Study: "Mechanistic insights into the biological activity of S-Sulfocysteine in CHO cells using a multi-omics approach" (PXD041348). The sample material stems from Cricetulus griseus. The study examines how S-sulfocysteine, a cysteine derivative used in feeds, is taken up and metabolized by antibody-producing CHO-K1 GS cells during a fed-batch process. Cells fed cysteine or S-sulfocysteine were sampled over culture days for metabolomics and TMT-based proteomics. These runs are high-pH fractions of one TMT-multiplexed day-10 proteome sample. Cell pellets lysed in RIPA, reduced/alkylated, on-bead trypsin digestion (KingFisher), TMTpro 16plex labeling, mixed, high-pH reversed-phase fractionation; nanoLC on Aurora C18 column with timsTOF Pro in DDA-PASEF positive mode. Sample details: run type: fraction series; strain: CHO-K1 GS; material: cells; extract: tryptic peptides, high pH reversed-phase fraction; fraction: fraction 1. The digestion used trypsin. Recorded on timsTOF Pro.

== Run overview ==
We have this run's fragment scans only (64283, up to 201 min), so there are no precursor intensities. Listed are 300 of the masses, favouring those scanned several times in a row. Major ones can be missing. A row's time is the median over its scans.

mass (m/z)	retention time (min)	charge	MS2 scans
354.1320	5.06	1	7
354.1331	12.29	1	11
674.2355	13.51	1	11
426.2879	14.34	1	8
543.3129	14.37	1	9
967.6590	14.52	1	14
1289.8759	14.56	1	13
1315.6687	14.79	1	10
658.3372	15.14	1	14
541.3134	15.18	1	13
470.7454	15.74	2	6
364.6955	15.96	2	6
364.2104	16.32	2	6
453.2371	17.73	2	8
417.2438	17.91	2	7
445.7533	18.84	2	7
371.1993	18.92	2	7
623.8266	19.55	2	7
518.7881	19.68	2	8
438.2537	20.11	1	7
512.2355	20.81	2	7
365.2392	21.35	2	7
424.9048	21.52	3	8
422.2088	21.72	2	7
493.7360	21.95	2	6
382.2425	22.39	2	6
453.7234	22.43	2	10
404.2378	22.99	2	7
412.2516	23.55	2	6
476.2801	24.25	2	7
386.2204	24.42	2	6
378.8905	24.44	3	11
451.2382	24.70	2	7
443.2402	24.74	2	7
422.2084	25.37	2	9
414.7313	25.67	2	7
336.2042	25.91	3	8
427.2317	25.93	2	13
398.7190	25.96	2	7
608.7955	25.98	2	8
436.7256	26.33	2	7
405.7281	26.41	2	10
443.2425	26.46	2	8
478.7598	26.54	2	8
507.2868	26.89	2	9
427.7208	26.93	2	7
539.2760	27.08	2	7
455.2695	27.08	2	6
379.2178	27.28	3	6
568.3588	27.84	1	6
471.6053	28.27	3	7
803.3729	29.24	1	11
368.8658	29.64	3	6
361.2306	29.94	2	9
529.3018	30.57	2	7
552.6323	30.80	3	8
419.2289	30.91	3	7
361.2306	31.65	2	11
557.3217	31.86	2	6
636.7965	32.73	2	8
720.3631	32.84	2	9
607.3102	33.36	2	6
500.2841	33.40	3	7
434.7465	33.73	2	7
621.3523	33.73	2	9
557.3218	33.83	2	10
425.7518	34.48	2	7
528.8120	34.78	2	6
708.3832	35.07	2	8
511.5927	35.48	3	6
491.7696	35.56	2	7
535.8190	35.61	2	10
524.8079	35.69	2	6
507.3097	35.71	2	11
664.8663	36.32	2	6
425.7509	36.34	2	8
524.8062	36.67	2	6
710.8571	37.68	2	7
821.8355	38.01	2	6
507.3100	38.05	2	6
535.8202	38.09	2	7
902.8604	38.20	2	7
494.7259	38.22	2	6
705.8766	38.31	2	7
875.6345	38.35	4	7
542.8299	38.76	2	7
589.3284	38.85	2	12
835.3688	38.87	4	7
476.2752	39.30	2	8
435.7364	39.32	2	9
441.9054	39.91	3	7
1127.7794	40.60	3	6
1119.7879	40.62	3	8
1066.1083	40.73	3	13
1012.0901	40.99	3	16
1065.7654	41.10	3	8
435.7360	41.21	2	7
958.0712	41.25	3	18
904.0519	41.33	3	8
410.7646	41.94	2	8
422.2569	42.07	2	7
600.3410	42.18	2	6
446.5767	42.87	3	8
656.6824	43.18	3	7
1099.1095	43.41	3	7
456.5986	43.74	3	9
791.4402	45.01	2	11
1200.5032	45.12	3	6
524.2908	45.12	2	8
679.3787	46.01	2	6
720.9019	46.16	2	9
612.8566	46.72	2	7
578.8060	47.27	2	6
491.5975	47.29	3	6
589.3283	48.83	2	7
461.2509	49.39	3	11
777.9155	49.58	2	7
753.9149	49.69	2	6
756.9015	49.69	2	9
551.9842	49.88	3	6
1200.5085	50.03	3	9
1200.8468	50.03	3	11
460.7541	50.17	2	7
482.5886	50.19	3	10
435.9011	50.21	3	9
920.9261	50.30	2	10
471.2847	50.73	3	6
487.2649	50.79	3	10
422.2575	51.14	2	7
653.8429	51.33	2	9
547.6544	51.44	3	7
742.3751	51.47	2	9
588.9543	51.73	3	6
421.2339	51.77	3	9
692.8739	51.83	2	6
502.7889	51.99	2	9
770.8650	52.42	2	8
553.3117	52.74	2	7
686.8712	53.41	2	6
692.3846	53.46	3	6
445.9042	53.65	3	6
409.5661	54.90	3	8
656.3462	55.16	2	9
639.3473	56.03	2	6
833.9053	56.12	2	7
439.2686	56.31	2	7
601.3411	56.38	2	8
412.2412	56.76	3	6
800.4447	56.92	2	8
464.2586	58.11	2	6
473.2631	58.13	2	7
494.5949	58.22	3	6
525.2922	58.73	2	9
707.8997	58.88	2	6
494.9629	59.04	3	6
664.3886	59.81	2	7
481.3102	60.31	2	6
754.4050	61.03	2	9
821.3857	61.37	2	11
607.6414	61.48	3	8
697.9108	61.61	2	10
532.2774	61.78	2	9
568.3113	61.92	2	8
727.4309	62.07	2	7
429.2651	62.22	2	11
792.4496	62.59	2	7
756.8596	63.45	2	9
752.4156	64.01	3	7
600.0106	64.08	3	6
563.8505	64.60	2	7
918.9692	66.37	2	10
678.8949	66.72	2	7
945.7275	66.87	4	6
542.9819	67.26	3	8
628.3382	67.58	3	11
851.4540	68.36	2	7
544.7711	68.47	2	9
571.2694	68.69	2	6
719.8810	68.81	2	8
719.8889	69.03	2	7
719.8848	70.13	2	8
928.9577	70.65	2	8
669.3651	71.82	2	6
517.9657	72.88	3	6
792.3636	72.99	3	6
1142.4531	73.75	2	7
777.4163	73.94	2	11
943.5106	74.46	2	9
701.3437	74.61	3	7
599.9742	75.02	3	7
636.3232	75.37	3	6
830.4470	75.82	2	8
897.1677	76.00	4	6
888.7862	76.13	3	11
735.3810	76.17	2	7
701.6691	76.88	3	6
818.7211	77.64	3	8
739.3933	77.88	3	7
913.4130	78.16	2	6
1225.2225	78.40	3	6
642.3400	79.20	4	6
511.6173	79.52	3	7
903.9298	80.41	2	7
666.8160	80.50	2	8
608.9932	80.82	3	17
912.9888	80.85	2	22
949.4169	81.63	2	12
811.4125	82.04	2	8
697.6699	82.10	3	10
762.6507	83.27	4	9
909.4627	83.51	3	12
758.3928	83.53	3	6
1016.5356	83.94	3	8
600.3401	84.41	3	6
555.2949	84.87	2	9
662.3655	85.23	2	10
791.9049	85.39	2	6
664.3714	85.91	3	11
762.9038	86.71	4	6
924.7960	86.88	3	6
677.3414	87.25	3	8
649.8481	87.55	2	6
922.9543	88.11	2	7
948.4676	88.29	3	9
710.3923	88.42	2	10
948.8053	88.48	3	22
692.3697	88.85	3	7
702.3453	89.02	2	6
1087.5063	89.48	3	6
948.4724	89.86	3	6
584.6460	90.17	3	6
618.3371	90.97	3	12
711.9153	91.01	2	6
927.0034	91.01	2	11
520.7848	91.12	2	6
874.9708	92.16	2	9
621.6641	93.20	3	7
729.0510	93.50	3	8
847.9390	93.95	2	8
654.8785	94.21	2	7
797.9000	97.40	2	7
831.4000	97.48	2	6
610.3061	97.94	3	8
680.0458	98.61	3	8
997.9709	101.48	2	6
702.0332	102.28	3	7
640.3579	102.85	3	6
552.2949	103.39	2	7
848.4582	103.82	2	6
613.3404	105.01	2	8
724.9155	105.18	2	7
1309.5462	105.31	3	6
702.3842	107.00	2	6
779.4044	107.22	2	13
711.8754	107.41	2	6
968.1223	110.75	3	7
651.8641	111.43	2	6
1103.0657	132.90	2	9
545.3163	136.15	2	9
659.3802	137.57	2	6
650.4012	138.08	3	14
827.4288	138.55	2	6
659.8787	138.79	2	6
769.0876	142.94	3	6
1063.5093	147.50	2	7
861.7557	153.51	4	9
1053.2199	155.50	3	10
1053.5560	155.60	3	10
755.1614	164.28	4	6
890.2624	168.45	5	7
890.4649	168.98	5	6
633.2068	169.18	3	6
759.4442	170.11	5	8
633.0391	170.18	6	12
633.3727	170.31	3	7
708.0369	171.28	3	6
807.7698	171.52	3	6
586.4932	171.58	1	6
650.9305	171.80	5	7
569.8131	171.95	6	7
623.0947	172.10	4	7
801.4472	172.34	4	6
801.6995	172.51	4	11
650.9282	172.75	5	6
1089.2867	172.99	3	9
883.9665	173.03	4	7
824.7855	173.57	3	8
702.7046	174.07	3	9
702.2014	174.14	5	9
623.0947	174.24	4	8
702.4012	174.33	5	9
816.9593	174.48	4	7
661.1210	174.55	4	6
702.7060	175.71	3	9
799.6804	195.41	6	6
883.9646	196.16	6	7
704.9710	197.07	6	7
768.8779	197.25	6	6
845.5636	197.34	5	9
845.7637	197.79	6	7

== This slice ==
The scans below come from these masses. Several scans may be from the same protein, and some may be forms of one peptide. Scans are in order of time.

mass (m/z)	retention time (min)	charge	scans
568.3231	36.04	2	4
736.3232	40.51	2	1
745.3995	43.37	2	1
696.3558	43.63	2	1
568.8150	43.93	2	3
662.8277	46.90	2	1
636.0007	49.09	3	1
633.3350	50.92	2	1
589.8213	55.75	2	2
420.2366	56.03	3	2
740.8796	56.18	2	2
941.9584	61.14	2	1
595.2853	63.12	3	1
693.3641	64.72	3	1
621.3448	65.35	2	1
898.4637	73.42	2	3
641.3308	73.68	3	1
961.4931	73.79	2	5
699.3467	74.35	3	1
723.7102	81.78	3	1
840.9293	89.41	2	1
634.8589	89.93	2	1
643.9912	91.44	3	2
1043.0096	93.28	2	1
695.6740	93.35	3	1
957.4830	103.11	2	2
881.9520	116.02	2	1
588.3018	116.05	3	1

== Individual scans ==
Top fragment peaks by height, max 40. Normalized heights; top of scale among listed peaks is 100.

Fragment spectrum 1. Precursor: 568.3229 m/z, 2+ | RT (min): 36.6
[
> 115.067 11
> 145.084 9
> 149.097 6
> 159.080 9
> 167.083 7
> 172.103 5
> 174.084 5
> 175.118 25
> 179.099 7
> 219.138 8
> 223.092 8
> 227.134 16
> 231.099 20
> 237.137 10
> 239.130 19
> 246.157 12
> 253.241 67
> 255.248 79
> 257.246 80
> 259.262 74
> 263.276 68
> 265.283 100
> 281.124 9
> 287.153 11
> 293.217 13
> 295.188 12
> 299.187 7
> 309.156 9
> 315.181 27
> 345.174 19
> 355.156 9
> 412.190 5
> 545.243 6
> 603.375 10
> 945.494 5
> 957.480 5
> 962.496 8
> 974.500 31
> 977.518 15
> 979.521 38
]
Labelled peaks: 175.118: y1 +R | 246.157: y2 +A | 603.375: b3 +(+304.21)-LGQ
Potential peptides:
1. (+304.21)-LGQESAAR (confidence 0.90)

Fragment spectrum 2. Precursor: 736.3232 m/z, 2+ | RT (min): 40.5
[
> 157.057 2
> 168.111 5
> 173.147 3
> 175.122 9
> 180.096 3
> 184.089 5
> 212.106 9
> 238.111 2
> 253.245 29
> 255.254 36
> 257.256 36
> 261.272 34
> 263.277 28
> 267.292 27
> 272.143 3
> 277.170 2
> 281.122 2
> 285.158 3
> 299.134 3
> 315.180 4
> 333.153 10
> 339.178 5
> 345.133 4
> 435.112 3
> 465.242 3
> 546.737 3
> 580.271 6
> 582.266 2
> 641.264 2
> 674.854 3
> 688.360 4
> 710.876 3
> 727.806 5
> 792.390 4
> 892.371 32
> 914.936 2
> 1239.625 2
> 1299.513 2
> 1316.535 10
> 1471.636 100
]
Labelled peaks: 175.122: y1 +R | 892.371: y7 | 465.242: b1 +(+304.21)-C(+57.02) | 580.271: b2 +D | 727.806: precursor-NH3++ | 1471.636: precursor
Potential peptides:
1. (+304.21)-C(+57.02)DPNMC(+57.02)TNR (confidence 0.90)

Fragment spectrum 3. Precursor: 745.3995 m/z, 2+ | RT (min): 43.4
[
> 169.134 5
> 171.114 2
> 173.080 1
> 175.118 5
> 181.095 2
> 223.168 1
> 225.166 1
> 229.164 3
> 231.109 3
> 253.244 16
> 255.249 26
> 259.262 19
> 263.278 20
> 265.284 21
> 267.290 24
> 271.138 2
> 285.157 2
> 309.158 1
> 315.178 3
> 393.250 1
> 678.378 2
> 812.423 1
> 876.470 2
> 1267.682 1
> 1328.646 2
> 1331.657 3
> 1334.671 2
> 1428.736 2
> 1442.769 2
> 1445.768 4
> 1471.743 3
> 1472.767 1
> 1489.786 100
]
Labelled peaks: 175.118: y1 +R | 812.423: y7 | 678.378: b4 | 876.470: b6 +PT | 1489.786: precursor
Potential peptides:
1. (+304.21)-SQGTPTPVQDR (confidence 0.65)

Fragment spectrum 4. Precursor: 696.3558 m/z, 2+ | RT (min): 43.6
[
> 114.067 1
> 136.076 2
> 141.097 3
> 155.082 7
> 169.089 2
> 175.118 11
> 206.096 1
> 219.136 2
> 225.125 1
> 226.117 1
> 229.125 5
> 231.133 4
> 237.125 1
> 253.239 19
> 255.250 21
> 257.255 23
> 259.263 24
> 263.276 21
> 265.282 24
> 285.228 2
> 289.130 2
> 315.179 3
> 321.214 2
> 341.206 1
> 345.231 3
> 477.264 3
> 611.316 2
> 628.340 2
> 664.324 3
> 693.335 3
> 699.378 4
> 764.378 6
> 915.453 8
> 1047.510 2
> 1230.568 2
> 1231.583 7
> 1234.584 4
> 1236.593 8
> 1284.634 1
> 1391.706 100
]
Labelled peaks: 175.118: y1 +R | 345.231: y3 +VA | 628.340: y6 +PGE | 699.378: y7 +A | 915.453: y9 +SE | 477.264: b2 +(+304.21)-GD | 693.335: b4 +SE | 764.378: b5 +A | 1047.510: b8 +PGE | 229.125: y2-NH3 | 611.316: y6-NH3 | 1391.706: precursor
Potential peptides:
1. (+304.21)-GDSEAPGEVAR (confidence 0.90)

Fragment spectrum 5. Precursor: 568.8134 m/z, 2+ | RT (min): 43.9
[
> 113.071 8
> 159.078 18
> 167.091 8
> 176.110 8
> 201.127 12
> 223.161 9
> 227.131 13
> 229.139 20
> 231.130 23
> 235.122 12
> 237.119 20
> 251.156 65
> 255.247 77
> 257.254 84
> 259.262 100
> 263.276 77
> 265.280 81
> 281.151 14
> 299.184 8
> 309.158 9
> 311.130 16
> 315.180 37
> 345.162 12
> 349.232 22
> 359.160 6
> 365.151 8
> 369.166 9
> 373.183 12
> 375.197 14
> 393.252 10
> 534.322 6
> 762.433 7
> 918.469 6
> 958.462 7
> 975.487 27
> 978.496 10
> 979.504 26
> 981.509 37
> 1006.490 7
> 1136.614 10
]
Labelled peaks: 375.197: y3 +EAR | 534.322: b2 +(+304.21)-TQ | 762.433: b4 +LD
Potential peptides:
1. (+304.21)-TQLDEAR (confidence 0.90)

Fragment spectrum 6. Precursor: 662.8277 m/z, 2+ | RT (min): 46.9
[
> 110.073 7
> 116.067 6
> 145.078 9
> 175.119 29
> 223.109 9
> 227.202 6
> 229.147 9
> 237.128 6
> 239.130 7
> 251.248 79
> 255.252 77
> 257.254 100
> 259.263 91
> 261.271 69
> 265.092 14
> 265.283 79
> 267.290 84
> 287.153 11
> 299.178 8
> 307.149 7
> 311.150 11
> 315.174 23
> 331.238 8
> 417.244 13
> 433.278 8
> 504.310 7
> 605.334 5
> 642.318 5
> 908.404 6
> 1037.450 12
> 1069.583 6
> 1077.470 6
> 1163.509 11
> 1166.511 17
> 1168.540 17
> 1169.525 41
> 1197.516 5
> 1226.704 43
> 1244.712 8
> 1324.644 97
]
Labelled peaks: 175.119: y1 +R | 417.244: y3 +EL | 433.278: b1 +(+304.21)-Q | 504.310: b2 +A | 908.404: b5 +C(+57.02)ED | 1037.450: b6 +E | 1324.644: precursor
Potential peptides:
1. (+304.21)-QAC(+57.02)EDELR (confidence 0.90)

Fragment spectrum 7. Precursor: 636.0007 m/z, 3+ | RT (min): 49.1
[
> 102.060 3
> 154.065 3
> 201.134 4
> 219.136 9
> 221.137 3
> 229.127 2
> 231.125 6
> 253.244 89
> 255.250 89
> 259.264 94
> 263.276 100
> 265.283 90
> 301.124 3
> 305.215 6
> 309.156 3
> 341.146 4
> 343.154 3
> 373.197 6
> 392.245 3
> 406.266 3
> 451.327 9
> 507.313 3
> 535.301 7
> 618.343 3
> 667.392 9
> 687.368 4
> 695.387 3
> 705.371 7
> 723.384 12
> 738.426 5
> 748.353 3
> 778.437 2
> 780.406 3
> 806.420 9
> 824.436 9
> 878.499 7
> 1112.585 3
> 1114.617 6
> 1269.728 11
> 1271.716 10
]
Labelled peaks: 451.327: y1 +K(+304.21) | 667.392: y3 +SE | 738.426: y4 +A | 406.266: b1 +(+304.21)-T | 535.301: b2 +E | 723.384: b4 +TS | 824.436: b5 +T | 618.343: b3-H2O | 705.371: b4-H2O | 806.420: b5-H2O | 507.313: a2 | 695.387: a4 | 305.215: cleaved tag
Potential peptides:
1. (+304.21)-TETSTESQASEK(+304.21) (confidence 0.90)

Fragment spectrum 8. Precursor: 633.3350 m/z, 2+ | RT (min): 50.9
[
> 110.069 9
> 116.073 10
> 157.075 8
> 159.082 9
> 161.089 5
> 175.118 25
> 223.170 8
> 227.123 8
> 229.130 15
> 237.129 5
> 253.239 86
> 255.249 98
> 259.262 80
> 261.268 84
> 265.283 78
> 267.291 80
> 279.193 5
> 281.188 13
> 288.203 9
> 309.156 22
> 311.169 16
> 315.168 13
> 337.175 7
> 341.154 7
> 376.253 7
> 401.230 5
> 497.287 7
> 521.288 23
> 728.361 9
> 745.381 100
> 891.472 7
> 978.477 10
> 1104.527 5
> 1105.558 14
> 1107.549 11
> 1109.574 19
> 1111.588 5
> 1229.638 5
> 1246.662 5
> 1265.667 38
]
Labelled peaks: 175.118: y1 +R | 288.203: y2 +L | 745.381: y7 | 521.288: b2 +(+304.21)-TD | 978.477: b7 | 728.361: y7-NH3 | 1265.667: precursor
Potential peptides:
1. (+304.21)-TDPGTSDLR (confidence 0.90)

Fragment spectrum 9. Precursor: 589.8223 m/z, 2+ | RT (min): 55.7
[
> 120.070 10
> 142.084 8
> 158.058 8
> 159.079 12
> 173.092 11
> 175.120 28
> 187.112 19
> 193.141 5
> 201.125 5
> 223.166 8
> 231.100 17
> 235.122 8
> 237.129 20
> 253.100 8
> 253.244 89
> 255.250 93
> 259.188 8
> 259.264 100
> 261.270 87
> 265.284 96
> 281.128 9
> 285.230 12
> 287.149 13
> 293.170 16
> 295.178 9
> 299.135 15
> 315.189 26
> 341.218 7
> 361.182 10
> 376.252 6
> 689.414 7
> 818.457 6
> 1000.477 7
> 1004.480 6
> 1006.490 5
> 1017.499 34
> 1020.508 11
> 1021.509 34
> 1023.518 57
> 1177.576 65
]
Labelled peaks: 175.120: y1 +R | 361.182: y3 +AD | 376.252: b1 +(+304.21)-A | 689.414: b4 +VDV | 818.457: b5 +E
Potential peptides:
1. (+304.21)-AVDVEADR (confidence 0.90)

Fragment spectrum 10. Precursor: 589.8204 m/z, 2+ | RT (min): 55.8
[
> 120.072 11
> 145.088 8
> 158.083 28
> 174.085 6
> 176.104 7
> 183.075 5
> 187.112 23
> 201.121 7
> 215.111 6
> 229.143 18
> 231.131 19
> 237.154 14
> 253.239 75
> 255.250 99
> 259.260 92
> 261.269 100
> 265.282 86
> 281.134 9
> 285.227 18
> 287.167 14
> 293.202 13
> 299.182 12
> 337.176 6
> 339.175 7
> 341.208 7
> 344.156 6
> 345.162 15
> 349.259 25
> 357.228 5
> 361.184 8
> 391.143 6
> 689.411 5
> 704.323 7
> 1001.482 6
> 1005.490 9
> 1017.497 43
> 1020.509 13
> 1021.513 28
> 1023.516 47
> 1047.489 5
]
Labelled peaks: 361.184: y3 +ADR | 704.323: y6 +DVE | 689.411: b4 | 344.156: y3-NH3
Potential peptides:
1. (+304.21)-AVDVEADR (confidence 0.90)

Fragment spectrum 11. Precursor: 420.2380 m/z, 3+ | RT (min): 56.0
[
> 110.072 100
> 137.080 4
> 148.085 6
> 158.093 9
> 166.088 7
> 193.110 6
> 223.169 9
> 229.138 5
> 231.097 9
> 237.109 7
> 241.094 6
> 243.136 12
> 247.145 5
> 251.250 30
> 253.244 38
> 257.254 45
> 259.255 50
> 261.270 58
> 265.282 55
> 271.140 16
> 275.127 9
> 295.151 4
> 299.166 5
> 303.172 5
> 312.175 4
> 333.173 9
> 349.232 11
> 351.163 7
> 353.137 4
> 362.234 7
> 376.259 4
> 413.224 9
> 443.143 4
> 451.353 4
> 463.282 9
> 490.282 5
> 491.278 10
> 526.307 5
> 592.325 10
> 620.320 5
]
Labelled peaks: 312.175: y2 +HR | 413.224: y3 +T | 526.307: y4 +L | 362.234: b1 +(+304.21)-G | 491.278: b2 +E | 620.320: b3 +E | 158.093: y1-NH3 | 295.151: y2-NH3 | 463.282: a2 | 592.325: a3 | 110.072: H immonium
Potential peptides:
1. (+304.21)-GEELLTHR (confidence 0.98)

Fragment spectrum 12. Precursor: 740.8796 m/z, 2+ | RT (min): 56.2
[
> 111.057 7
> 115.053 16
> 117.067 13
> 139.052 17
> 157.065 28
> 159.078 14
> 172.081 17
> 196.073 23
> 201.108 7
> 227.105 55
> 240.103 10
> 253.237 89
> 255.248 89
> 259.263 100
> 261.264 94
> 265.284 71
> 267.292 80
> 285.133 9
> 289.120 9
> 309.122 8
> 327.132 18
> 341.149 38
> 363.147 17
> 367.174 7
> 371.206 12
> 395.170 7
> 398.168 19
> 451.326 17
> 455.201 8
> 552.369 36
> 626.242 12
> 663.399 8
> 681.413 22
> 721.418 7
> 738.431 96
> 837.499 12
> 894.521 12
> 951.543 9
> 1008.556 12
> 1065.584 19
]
Labelled peaks: 552.369: y2 +TK(+304.21) | 681.413: y3 +E | 738.431: y4 +G | 837.499: y5 +V | 894.521: y6 +G | 951.543: y7 +G | 1008.556: y8 +G | 1065.584: y9 +G | 663.399: y3-H2O | 327.132: b4-H2O | 398.168: b5-H2O
Potential peptides:
1. (+42.01)-AGSSAGGGGVGETK(+304.21) (confidence 0.99)

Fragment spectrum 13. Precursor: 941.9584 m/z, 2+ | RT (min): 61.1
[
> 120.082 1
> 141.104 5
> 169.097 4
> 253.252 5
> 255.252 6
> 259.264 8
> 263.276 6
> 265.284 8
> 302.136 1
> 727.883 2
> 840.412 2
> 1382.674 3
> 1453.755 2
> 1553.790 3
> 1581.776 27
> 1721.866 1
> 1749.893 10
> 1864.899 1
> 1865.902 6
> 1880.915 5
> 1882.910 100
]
Labelled peaks: 302.136: y3 +PAD | 1382.674: b10 | 1581.776: b12 +AQ | 1749.893: b14 +PA | 1553.790: a12 | 1882.910: precursor | 120.082: F immonium
Potential peptides:
1. (+304.21)-TRPESSEGFSAQPAD (confidence 0.60)

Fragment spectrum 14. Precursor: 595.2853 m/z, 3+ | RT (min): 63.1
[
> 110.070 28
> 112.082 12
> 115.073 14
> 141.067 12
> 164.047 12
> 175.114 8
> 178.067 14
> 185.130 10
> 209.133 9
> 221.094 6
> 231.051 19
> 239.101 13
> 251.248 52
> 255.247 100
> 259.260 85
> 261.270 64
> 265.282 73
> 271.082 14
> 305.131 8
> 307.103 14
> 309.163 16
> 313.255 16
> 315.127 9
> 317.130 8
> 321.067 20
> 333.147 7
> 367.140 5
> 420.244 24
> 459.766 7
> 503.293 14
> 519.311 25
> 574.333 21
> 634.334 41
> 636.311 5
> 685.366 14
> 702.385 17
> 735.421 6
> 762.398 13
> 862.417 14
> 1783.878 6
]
Labelled peaks: 503.293: y4 | 574.333: y5 +A | 702.385: y6 +Q | 862.417: y7 +C(+57.02) | 420.244: b1 +(+304.21)-D | 519.311: b2 +V | 634.334: b3 +D | 762.398: b4 +Q | 685.366: y6-NH3
Potential peptides:
1. (+304.21)-DVDQC(+57.02)C(+57.02)QALSQR (confidence 0.99)

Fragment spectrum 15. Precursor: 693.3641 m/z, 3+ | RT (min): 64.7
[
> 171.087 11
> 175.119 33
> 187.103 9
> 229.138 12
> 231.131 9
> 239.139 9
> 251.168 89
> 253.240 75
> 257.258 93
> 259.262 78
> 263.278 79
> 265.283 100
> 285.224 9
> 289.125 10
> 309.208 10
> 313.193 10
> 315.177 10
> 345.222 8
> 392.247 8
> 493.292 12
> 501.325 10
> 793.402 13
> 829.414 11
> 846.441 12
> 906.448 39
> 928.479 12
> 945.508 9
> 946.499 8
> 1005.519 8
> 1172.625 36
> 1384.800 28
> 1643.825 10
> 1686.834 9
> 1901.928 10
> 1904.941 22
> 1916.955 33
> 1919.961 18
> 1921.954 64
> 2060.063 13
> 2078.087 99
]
Labelled peaks: 175.119: y1 +R | 501.325: y4 +AVR | 251.168: y4++ | 846.441: y7 +TED | 945.508: y8 +V | 1172.625: y10 +VQ | 793.402: y15++ | 1686.834: y16 +T | 392.247: b1 +(+304.21)-S | 493.292: b2 +T | 906.448: b7 | 1005.519: b8 +V | 829.414: y7-NH3 | 928.479: y8-NH3 | 2078.087: precursor
Potential peptides:
1. (+304.21)-STPSGGDVQVTEDAVRR (confidence 0.99)

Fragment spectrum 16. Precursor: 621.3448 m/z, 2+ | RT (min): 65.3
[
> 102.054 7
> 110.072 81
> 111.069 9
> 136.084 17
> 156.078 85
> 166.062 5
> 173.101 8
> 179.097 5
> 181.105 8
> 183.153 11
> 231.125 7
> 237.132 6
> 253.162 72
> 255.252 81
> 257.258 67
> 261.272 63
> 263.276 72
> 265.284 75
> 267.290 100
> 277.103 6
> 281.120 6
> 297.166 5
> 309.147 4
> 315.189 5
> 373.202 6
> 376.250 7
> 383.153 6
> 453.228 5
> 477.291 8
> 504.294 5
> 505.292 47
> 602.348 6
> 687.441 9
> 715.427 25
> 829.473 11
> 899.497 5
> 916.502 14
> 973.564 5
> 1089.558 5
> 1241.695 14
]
Labelled peaks: 156.078: y1 +H | 376.250: b1 +(+304.21)-A | 505.292: b2 +E | 602.348: b3 +P | 715.427: b4 +L | 829.473: b5 +N | 916.502: b6 +S | 102.054: E immonium | 110.072: H immonium
Potential peptides:
1. (+304.21)-AEPLNSVAH (confidence 0.99)

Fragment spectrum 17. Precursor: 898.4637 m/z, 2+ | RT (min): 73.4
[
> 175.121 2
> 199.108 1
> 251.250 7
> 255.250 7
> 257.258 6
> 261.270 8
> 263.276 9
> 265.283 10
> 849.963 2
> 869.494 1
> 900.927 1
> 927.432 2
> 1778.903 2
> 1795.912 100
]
Labelled peaks: 175.121: y1 +R | 869.494: y9 | 927.432: b5 | 1795.912: precursor
Potential peptides:
1. (+304.21)-TDYNEPGTIPSAAR (confidence 0.60)

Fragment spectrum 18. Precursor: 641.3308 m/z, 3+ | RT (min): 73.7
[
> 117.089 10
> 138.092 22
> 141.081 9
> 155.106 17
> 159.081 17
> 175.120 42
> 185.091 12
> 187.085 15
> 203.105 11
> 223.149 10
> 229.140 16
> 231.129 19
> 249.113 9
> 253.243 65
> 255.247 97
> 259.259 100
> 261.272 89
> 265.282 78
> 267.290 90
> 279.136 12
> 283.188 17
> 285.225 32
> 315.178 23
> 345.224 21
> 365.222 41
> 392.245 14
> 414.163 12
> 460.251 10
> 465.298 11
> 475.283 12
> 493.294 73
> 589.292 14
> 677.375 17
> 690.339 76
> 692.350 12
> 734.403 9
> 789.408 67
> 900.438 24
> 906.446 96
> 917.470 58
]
Relative to scan 15, this peptide measures about 156.10 Da lighter. Shared peaks include scan 15's b1, b2, b7 and y1. Shifted by that mass: that scan's y4 to 345.224 (y3 here), y7 to 690.339 (y6 here), y8 to 789.408 (y7 here).
Labelled peaks: 175.120: y1 +R | 345.224: y3 +AV | 460.251: y4 +D | 589.292: y5 +E | 690.339: y6 +T | 789.408: y7 +V | 917.470: y8 +Q | 392.245: b1 +(+304.21)-S | 493.294: b2 +T | 677.375: b4 +PS | 734.403: b5 +G | 906.446: b7 +GD | 900.438: y8-NH3 | 475.283: b2-H2O | 465.298: a2 | 414.163: int. PSGGD
Potential peptides:
1. (+304.21)-STPSGGDVQVTEDAVR (confidence 0.99)

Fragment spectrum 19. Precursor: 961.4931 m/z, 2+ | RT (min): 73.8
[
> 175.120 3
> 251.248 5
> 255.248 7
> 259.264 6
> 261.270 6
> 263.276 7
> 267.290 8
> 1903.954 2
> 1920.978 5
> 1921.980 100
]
Labelled peaks: 175.120: y1 +R | 1921.980: precursor
Potential peptides:
1. (+304.21)-STPSGGDVQVTEDAVR (confidence 0.60)

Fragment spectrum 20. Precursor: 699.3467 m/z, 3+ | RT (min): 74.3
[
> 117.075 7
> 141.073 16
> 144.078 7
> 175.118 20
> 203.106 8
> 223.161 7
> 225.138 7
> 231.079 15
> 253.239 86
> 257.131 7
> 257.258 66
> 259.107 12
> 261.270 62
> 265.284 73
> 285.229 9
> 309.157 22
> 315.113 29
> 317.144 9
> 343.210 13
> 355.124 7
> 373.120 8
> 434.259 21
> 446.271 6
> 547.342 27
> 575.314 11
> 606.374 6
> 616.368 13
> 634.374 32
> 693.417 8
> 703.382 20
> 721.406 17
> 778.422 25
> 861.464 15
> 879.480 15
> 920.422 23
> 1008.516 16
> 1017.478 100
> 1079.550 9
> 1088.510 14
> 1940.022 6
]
Labelled peaks: 175.118: y1 +R | 446.271: y4 +GLT | 575.314: y5 +E | 703.382: y6 +Q | 920.422: y8 +GC(+57.02) | 1017.478: y9 +P | 1088.510: y10 +A | 434.259: b1 +(+304.21)-E | 547.342: b2 +L | 634.374: b3 +S | 721.406: b4 +S | 778.422: b5 +G | 879.480: b6 +T | 1008.516: b7 +E | 1079.550: b8 +A | 616.368: b3-H2O | 861.464: b6-H2O | 606.374: a3 | 315.113: int. PGC(+57.02)
Potential peptides:
1. (+304.21)-ELSSGTEAPGC(+57.02)QEGLTR (confidence 0.99)

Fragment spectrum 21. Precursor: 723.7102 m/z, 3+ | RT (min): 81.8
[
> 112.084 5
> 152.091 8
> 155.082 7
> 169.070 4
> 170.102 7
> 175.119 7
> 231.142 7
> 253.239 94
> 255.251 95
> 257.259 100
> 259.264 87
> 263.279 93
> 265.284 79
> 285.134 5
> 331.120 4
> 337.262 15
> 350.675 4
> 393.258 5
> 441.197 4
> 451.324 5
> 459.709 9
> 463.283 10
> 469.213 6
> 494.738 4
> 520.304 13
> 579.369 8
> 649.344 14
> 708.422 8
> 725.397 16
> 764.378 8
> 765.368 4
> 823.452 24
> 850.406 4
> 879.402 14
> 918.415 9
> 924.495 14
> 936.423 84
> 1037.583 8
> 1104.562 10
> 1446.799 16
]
Labelled peaks: 451.324: y1 +K(+304.21) | 579.369: y2 +Q | 708.422: y3 +E | 823.452: y4 +D | 924.495: y5 +T | 1037.583: y6 +L | 463.283: b2 +(+304.21)-SA | 520.304: b3 +G | 649.344: b4 +E | 764.378: b5 +D | 879.402: b6 +D | 936.423: b7 +G | 918.415: b7-H2O
Potential peptides:
1. (+304.21)-SAGEDDGPVLTDEQK(+304.21) (confidence 0.99)

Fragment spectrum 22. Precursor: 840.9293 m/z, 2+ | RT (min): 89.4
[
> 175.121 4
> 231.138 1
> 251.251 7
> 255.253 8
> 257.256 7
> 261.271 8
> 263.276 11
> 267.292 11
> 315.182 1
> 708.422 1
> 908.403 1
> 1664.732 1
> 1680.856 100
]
Labelled peaks: 175.121: y1 +R | 908.403: b5 | 1680.856: precursor
Potential peptides:
1. (+304.21)-GEQEC(+57.02)VLGLTDR (confidence 0.60)

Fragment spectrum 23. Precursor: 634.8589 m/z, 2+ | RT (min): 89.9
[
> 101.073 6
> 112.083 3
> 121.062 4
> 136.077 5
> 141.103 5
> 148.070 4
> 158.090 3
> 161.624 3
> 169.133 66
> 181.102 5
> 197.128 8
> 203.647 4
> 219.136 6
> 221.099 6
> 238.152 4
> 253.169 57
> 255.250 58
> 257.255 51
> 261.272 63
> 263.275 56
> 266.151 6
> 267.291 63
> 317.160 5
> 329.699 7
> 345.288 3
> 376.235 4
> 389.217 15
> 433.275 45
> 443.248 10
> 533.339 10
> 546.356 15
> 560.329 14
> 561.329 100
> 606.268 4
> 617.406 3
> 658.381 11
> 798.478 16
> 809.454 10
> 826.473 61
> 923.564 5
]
Labelled peaks: 443.248: y4 | 433.275: b1 +(+304.21)-Q | 561.329: b2 +Q | 658.381: b3 +P | 826.473: b5 +PA | 533.339: a2 | 798.478: a5 | 266.151: int. PPA
Potential peptides:
1. (+304.21)-QQPPAPVLD (confidence 0.95)

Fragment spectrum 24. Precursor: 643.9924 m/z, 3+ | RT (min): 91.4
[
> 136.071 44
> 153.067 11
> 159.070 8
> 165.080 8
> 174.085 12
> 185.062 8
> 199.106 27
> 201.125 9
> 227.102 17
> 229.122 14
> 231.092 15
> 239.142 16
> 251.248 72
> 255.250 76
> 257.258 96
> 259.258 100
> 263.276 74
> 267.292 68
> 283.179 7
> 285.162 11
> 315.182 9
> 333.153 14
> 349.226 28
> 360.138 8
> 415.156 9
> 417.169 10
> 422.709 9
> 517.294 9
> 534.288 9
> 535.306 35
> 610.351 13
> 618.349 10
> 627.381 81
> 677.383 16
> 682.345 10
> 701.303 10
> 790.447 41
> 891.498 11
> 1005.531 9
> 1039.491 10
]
Labelled peaks: 627.381: y5 | 790.447: y6 +Y | 891.498: y7 +T | 1005.531: y8 +N | 535.306: b2 +(+304.21)-TE | 682.345: b3 +M(+15.99) | 610.351: y5-NH3 | 517.294: b2-H2O
Potential peptides:
1. (+304.21)-TEM(+15.99)QDNTYPEILR (confidence 0.99)

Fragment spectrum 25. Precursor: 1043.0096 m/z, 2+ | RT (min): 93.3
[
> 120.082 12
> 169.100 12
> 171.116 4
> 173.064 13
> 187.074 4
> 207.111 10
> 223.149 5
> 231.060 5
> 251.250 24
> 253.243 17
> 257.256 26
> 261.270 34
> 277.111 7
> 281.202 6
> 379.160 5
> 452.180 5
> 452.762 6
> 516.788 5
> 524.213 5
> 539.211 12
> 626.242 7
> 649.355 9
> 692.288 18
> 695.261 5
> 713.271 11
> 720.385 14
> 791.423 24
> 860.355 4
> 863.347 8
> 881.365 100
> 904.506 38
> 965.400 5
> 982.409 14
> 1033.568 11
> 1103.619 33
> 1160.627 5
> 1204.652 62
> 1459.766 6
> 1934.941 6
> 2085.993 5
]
Labelled peaks: 452.180: y4 | 539.211: y5 +S | 626.242: y6 +S | 713.271: y7 +S | 881.365: y9 +PA | 982.409: y10 +T | 649.355: b3 +(+304.21)-TQD | 720.385: b4 +A | 791.423: b5 +A | 904.506: b6 +I | 1204.652: b9 +QAT | 1459.766: b12 +PAS | 695.261: y7-H2O | 863.347: y9-H2O | 1934.941: b17-H2O | 120.082: F immonium
Potential peptides:
1. (+304.21)-TQDAAIQATPASSSFDGN (confidence 0.98)

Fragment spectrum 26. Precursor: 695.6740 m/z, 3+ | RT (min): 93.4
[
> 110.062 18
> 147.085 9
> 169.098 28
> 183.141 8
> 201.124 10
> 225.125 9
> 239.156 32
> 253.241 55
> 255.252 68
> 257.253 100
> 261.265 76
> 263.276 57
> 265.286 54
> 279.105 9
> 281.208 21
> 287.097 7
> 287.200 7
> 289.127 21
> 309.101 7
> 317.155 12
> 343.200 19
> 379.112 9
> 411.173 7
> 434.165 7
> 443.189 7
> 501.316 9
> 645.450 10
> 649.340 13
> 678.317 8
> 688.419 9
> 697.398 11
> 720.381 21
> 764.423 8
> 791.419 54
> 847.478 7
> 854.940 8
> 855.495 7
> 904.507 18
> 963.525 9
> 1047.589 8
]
The same neutral mass as scan 25, at another charge and at about the same time. Recurring here: scan 25's b3, b4, b5 and b6.
Labelled peaks: 649.340: b3 +(+304.21)-TQD | 720.381: b4 +A | 791.419: b5 +A | 904.507: b6 +I | 287.097: y3-H2O | 434.165: y4-H2O
Potential peptides:
1. (+304.21)-TQDAAIQATPASSSFDGN (confidence 0.60)

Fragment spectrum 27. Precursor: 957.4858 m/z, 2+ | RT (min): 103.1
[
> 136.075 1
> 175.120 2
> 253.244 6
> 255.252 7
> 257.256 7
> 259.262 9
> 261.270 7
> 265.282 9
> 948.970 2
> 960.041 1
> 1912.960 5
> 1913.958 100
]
Labelled peaks: 175.120: y1 +R | 948.970: precursor-NH3++ | 1913.958: precursor | 136.075: Y immonium
Potential peptides:
1. (+304.21)-TEMQDNTYPEILR (confidence 0.60)

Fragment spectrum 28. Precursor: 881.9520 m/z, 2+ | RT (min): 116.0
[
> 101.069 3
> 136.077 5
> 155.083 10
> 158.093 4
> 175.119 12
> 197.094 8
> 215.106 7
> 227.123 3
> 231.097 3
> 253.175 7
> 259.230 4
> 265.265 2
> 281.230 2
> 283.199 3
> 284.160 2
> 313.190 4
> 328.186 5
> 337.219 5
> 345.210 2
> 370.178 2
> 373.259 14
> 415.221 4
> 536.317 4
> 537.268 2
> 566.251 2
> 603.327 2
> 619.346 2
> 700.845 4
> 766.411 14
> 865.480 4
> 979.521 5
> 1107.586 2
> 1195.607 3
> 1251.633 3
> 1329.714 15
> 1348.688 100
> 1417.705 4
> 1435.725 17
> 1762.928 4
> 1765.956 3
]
Labelled peaks: 175.119: y1 +R | 373.259: y3 +VV | 536.317: y4 +Y | 766.411: y6 +TE | 865.480: y7 +V | 979.521: y8 +N | 1107.586: y9 +Q | 1251.633: y11 +GS | 1348.688: y12 +P | 1435.725: y13 +S | 215.106: b2 +(+42.01)-AT | 328.186: b3 +L | 415.221: b4 +S | 158.093: y1-NH3 | 1417.705: y13-H2O | 197.094: b2-H2O | 155.083: int. PG | 231.097: int. TE | 136.077: Y immonium
Potential peptides:
1. (+42.01)-ATLSPGSQNVTEYVVR (confidence 0.99)

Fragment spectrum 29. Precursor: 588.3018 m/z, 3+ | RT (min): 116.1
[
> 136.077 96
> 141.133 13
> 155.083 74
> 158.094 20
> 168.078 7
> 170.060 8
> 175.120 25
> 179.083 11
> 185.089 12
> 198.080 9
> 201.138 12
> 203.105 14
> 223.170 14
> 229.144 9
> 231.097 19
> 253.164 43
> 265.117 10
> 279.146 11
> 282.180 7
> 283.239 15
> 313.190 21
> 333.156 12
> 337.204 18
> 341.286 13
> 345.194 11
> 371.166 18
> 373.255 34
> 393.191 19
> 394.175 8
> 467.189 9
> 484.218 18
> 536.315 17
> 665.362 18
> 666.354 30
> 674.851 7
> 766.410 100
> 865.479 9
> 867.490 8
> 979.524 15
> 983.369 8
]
The same neutral mass as scan 28, in a different charge state and at about the same time. Recurring here: that scan's y1, y3, y4, y6, y7 and y8.
Labelled peaks: 175.120: y1 +R | 373.255: y3 +VV | 536.315: y4 +Y | 665.362: y5 +E | 766.410: y6 +T | 865.479: y7 +V | 979.524: y8 +N | 674.851: y12++ | 158.094: y1-NH3 | 155.083: int. PG | 203.105: int. TE-CO | 231.097: int. TE | 484.218: int. PGSQN | 136.077: Y immonium
Potential peptides:
1. (+42.01)-ATLSPGSQNVTEYVVR (confidence 0.99)

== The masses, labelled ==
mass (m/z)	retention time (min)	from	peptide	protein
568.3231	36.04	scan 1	(+304.21)-LGQESAAR	ADP-ribosylation factor-like protein 6-interacting protein 4 (A0A061I9H6)
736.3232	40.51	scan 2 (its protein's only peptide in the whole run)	(+304.21)-C(+57.02)DPNMC(+57.02)TNR	Setdb1 (rests on one peptide)
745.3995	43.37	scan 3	(+304.21)-SQGTPTPVQDR (uncertain)	Cobl-like 1 (A0A8C2LUC7), if the peptide is right
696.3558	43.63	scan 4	(+304.21)-GDSEAPGEVAR	Rnf40
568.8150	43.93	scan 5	(+304.21)-TQLDEAR	Rnf40
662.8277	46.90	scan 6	(+304.21)-QAC(+57.02)EDELR	Rnf40
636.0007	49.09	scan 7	(+304.21)-TETSTESQASEK(+304.21)	Cobl-like 1 (A0A8C2LUC7)
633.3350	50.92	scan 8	(+304.21)-TDPGTSDLR	Rnf40
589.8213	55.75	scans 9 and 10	(+304.21)-AVDVEADR	Cobl-like 1 (A0A8C2LUC7)
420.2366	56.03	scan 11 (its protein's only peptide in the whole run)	(+304.21)-GEELLTHR	Abhd1 (rests on one peptide)
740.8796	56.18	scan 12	(+42.01)-AGSSAGGGGVGETK(+304.21)	Dvl2
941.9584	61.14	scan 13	(+304.21)-TRPESSEGFSAQPAD (uncertain)	Cobl-like 1 (A0A8C2LUC7), if the peptide is right
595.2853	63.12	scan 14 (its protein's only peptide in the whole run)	(+304.21)-DVDQC(+57.02)C(+57.02)QALSQR	Metaxin-2 (A0A8C2M4R6) (rests on one peptide)
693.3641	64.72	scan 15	(+304.21)-STPSGGDVQVTEDAVRR	Gtf2f1
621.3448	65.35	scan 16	(+304.21)-AEPLNSVAH	Lsm8
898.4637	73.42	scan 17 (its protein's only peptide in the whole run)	(+304.21)-TDYNEPGTIPSAAR (uncertain)	Spen, if the peptide is right (rests on one peptide)
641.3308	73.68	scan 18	(+304.21)-STPSGGDVQVTEDAVR	Gtf2f1
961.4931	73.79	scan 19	(+304.21)-STPSGGDVQVTEDAVR (uncertain)	Gtf2f1, if the peptide is right
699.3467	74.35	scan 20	(+304.21)-ELSSGTEAPGC(+57.02)QEGLTR	Rnf40
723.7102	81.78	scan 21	(+304.21)-SAGEDDGPVLTDEQK(+304.21)	ADP-ribosylation factor-like protein 6-interacting protein 4 (A0A061I9H6)
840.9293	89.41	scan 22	(+304.21)-GEQEC(+57.02)VLGLTDR (uncertain)	Elp1, if the peptide is right
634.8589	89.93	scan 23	(+304.21)-QQPPAPVLD	Elp1
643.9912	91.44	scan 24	(+304.21)-TEM(+15.99)QDNTYPEILR	Dhx15
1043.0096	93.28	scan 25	(+304.21)-TQDAAIQATPASSSFDGN	Cobl-like 1 (A0A8C2LUC7)
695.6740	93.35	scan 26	(+304.21)-TQDAAIQATPASSSFDGN (uncertain)	Cobl-like 1 (A0A8C2LUC7), if the peptide is right
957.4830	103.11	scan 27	(+304.21)-TEMQDNTYPEILR (uncertain)	Dhx15, if the peptide is right
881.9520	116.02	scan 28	(+42.01)-ATLSPGSQNVTEYVVR	Gtf2f1
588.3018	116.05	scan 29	(+42.01)-ATLSPGSQNVTEYVVR	Gtf2f1

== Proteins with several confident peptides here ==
- Scans 1 and 21: 2 peptides of ADP-ribosylation factor-like protein 6-interacting protein 4 (H671_4g11593, A0A061I9H6). These scans cover residues 73-80 and 313-327 of its 429 residues.
- Scans 4, 5, 6, 8 and 20: 5 peptides of E3 ubiquitin protein ligase (Rnf40, G3I9T8). These scans cover residues 67-74, 117-133, 139-147, 217-227 and 407-413 of its 1001 residues.
- Scans 7, 9, 10 and 25: 3 peptides of Cobl-like 1 (A0A8C2LUC7). These scans cover residues 591-610 and 650-667 of its 1243 residues. Scans 3, 13 and 26 may belong here too.
- Scans 15, 18, 28 and 29: 3 peptides of Transcription initiation factor IIF subunit alpha (Gtf2f1, G3HCK7). These scans cover residues 2-17 and 436-452 of its 508 residues. Scan 19 may belong here too.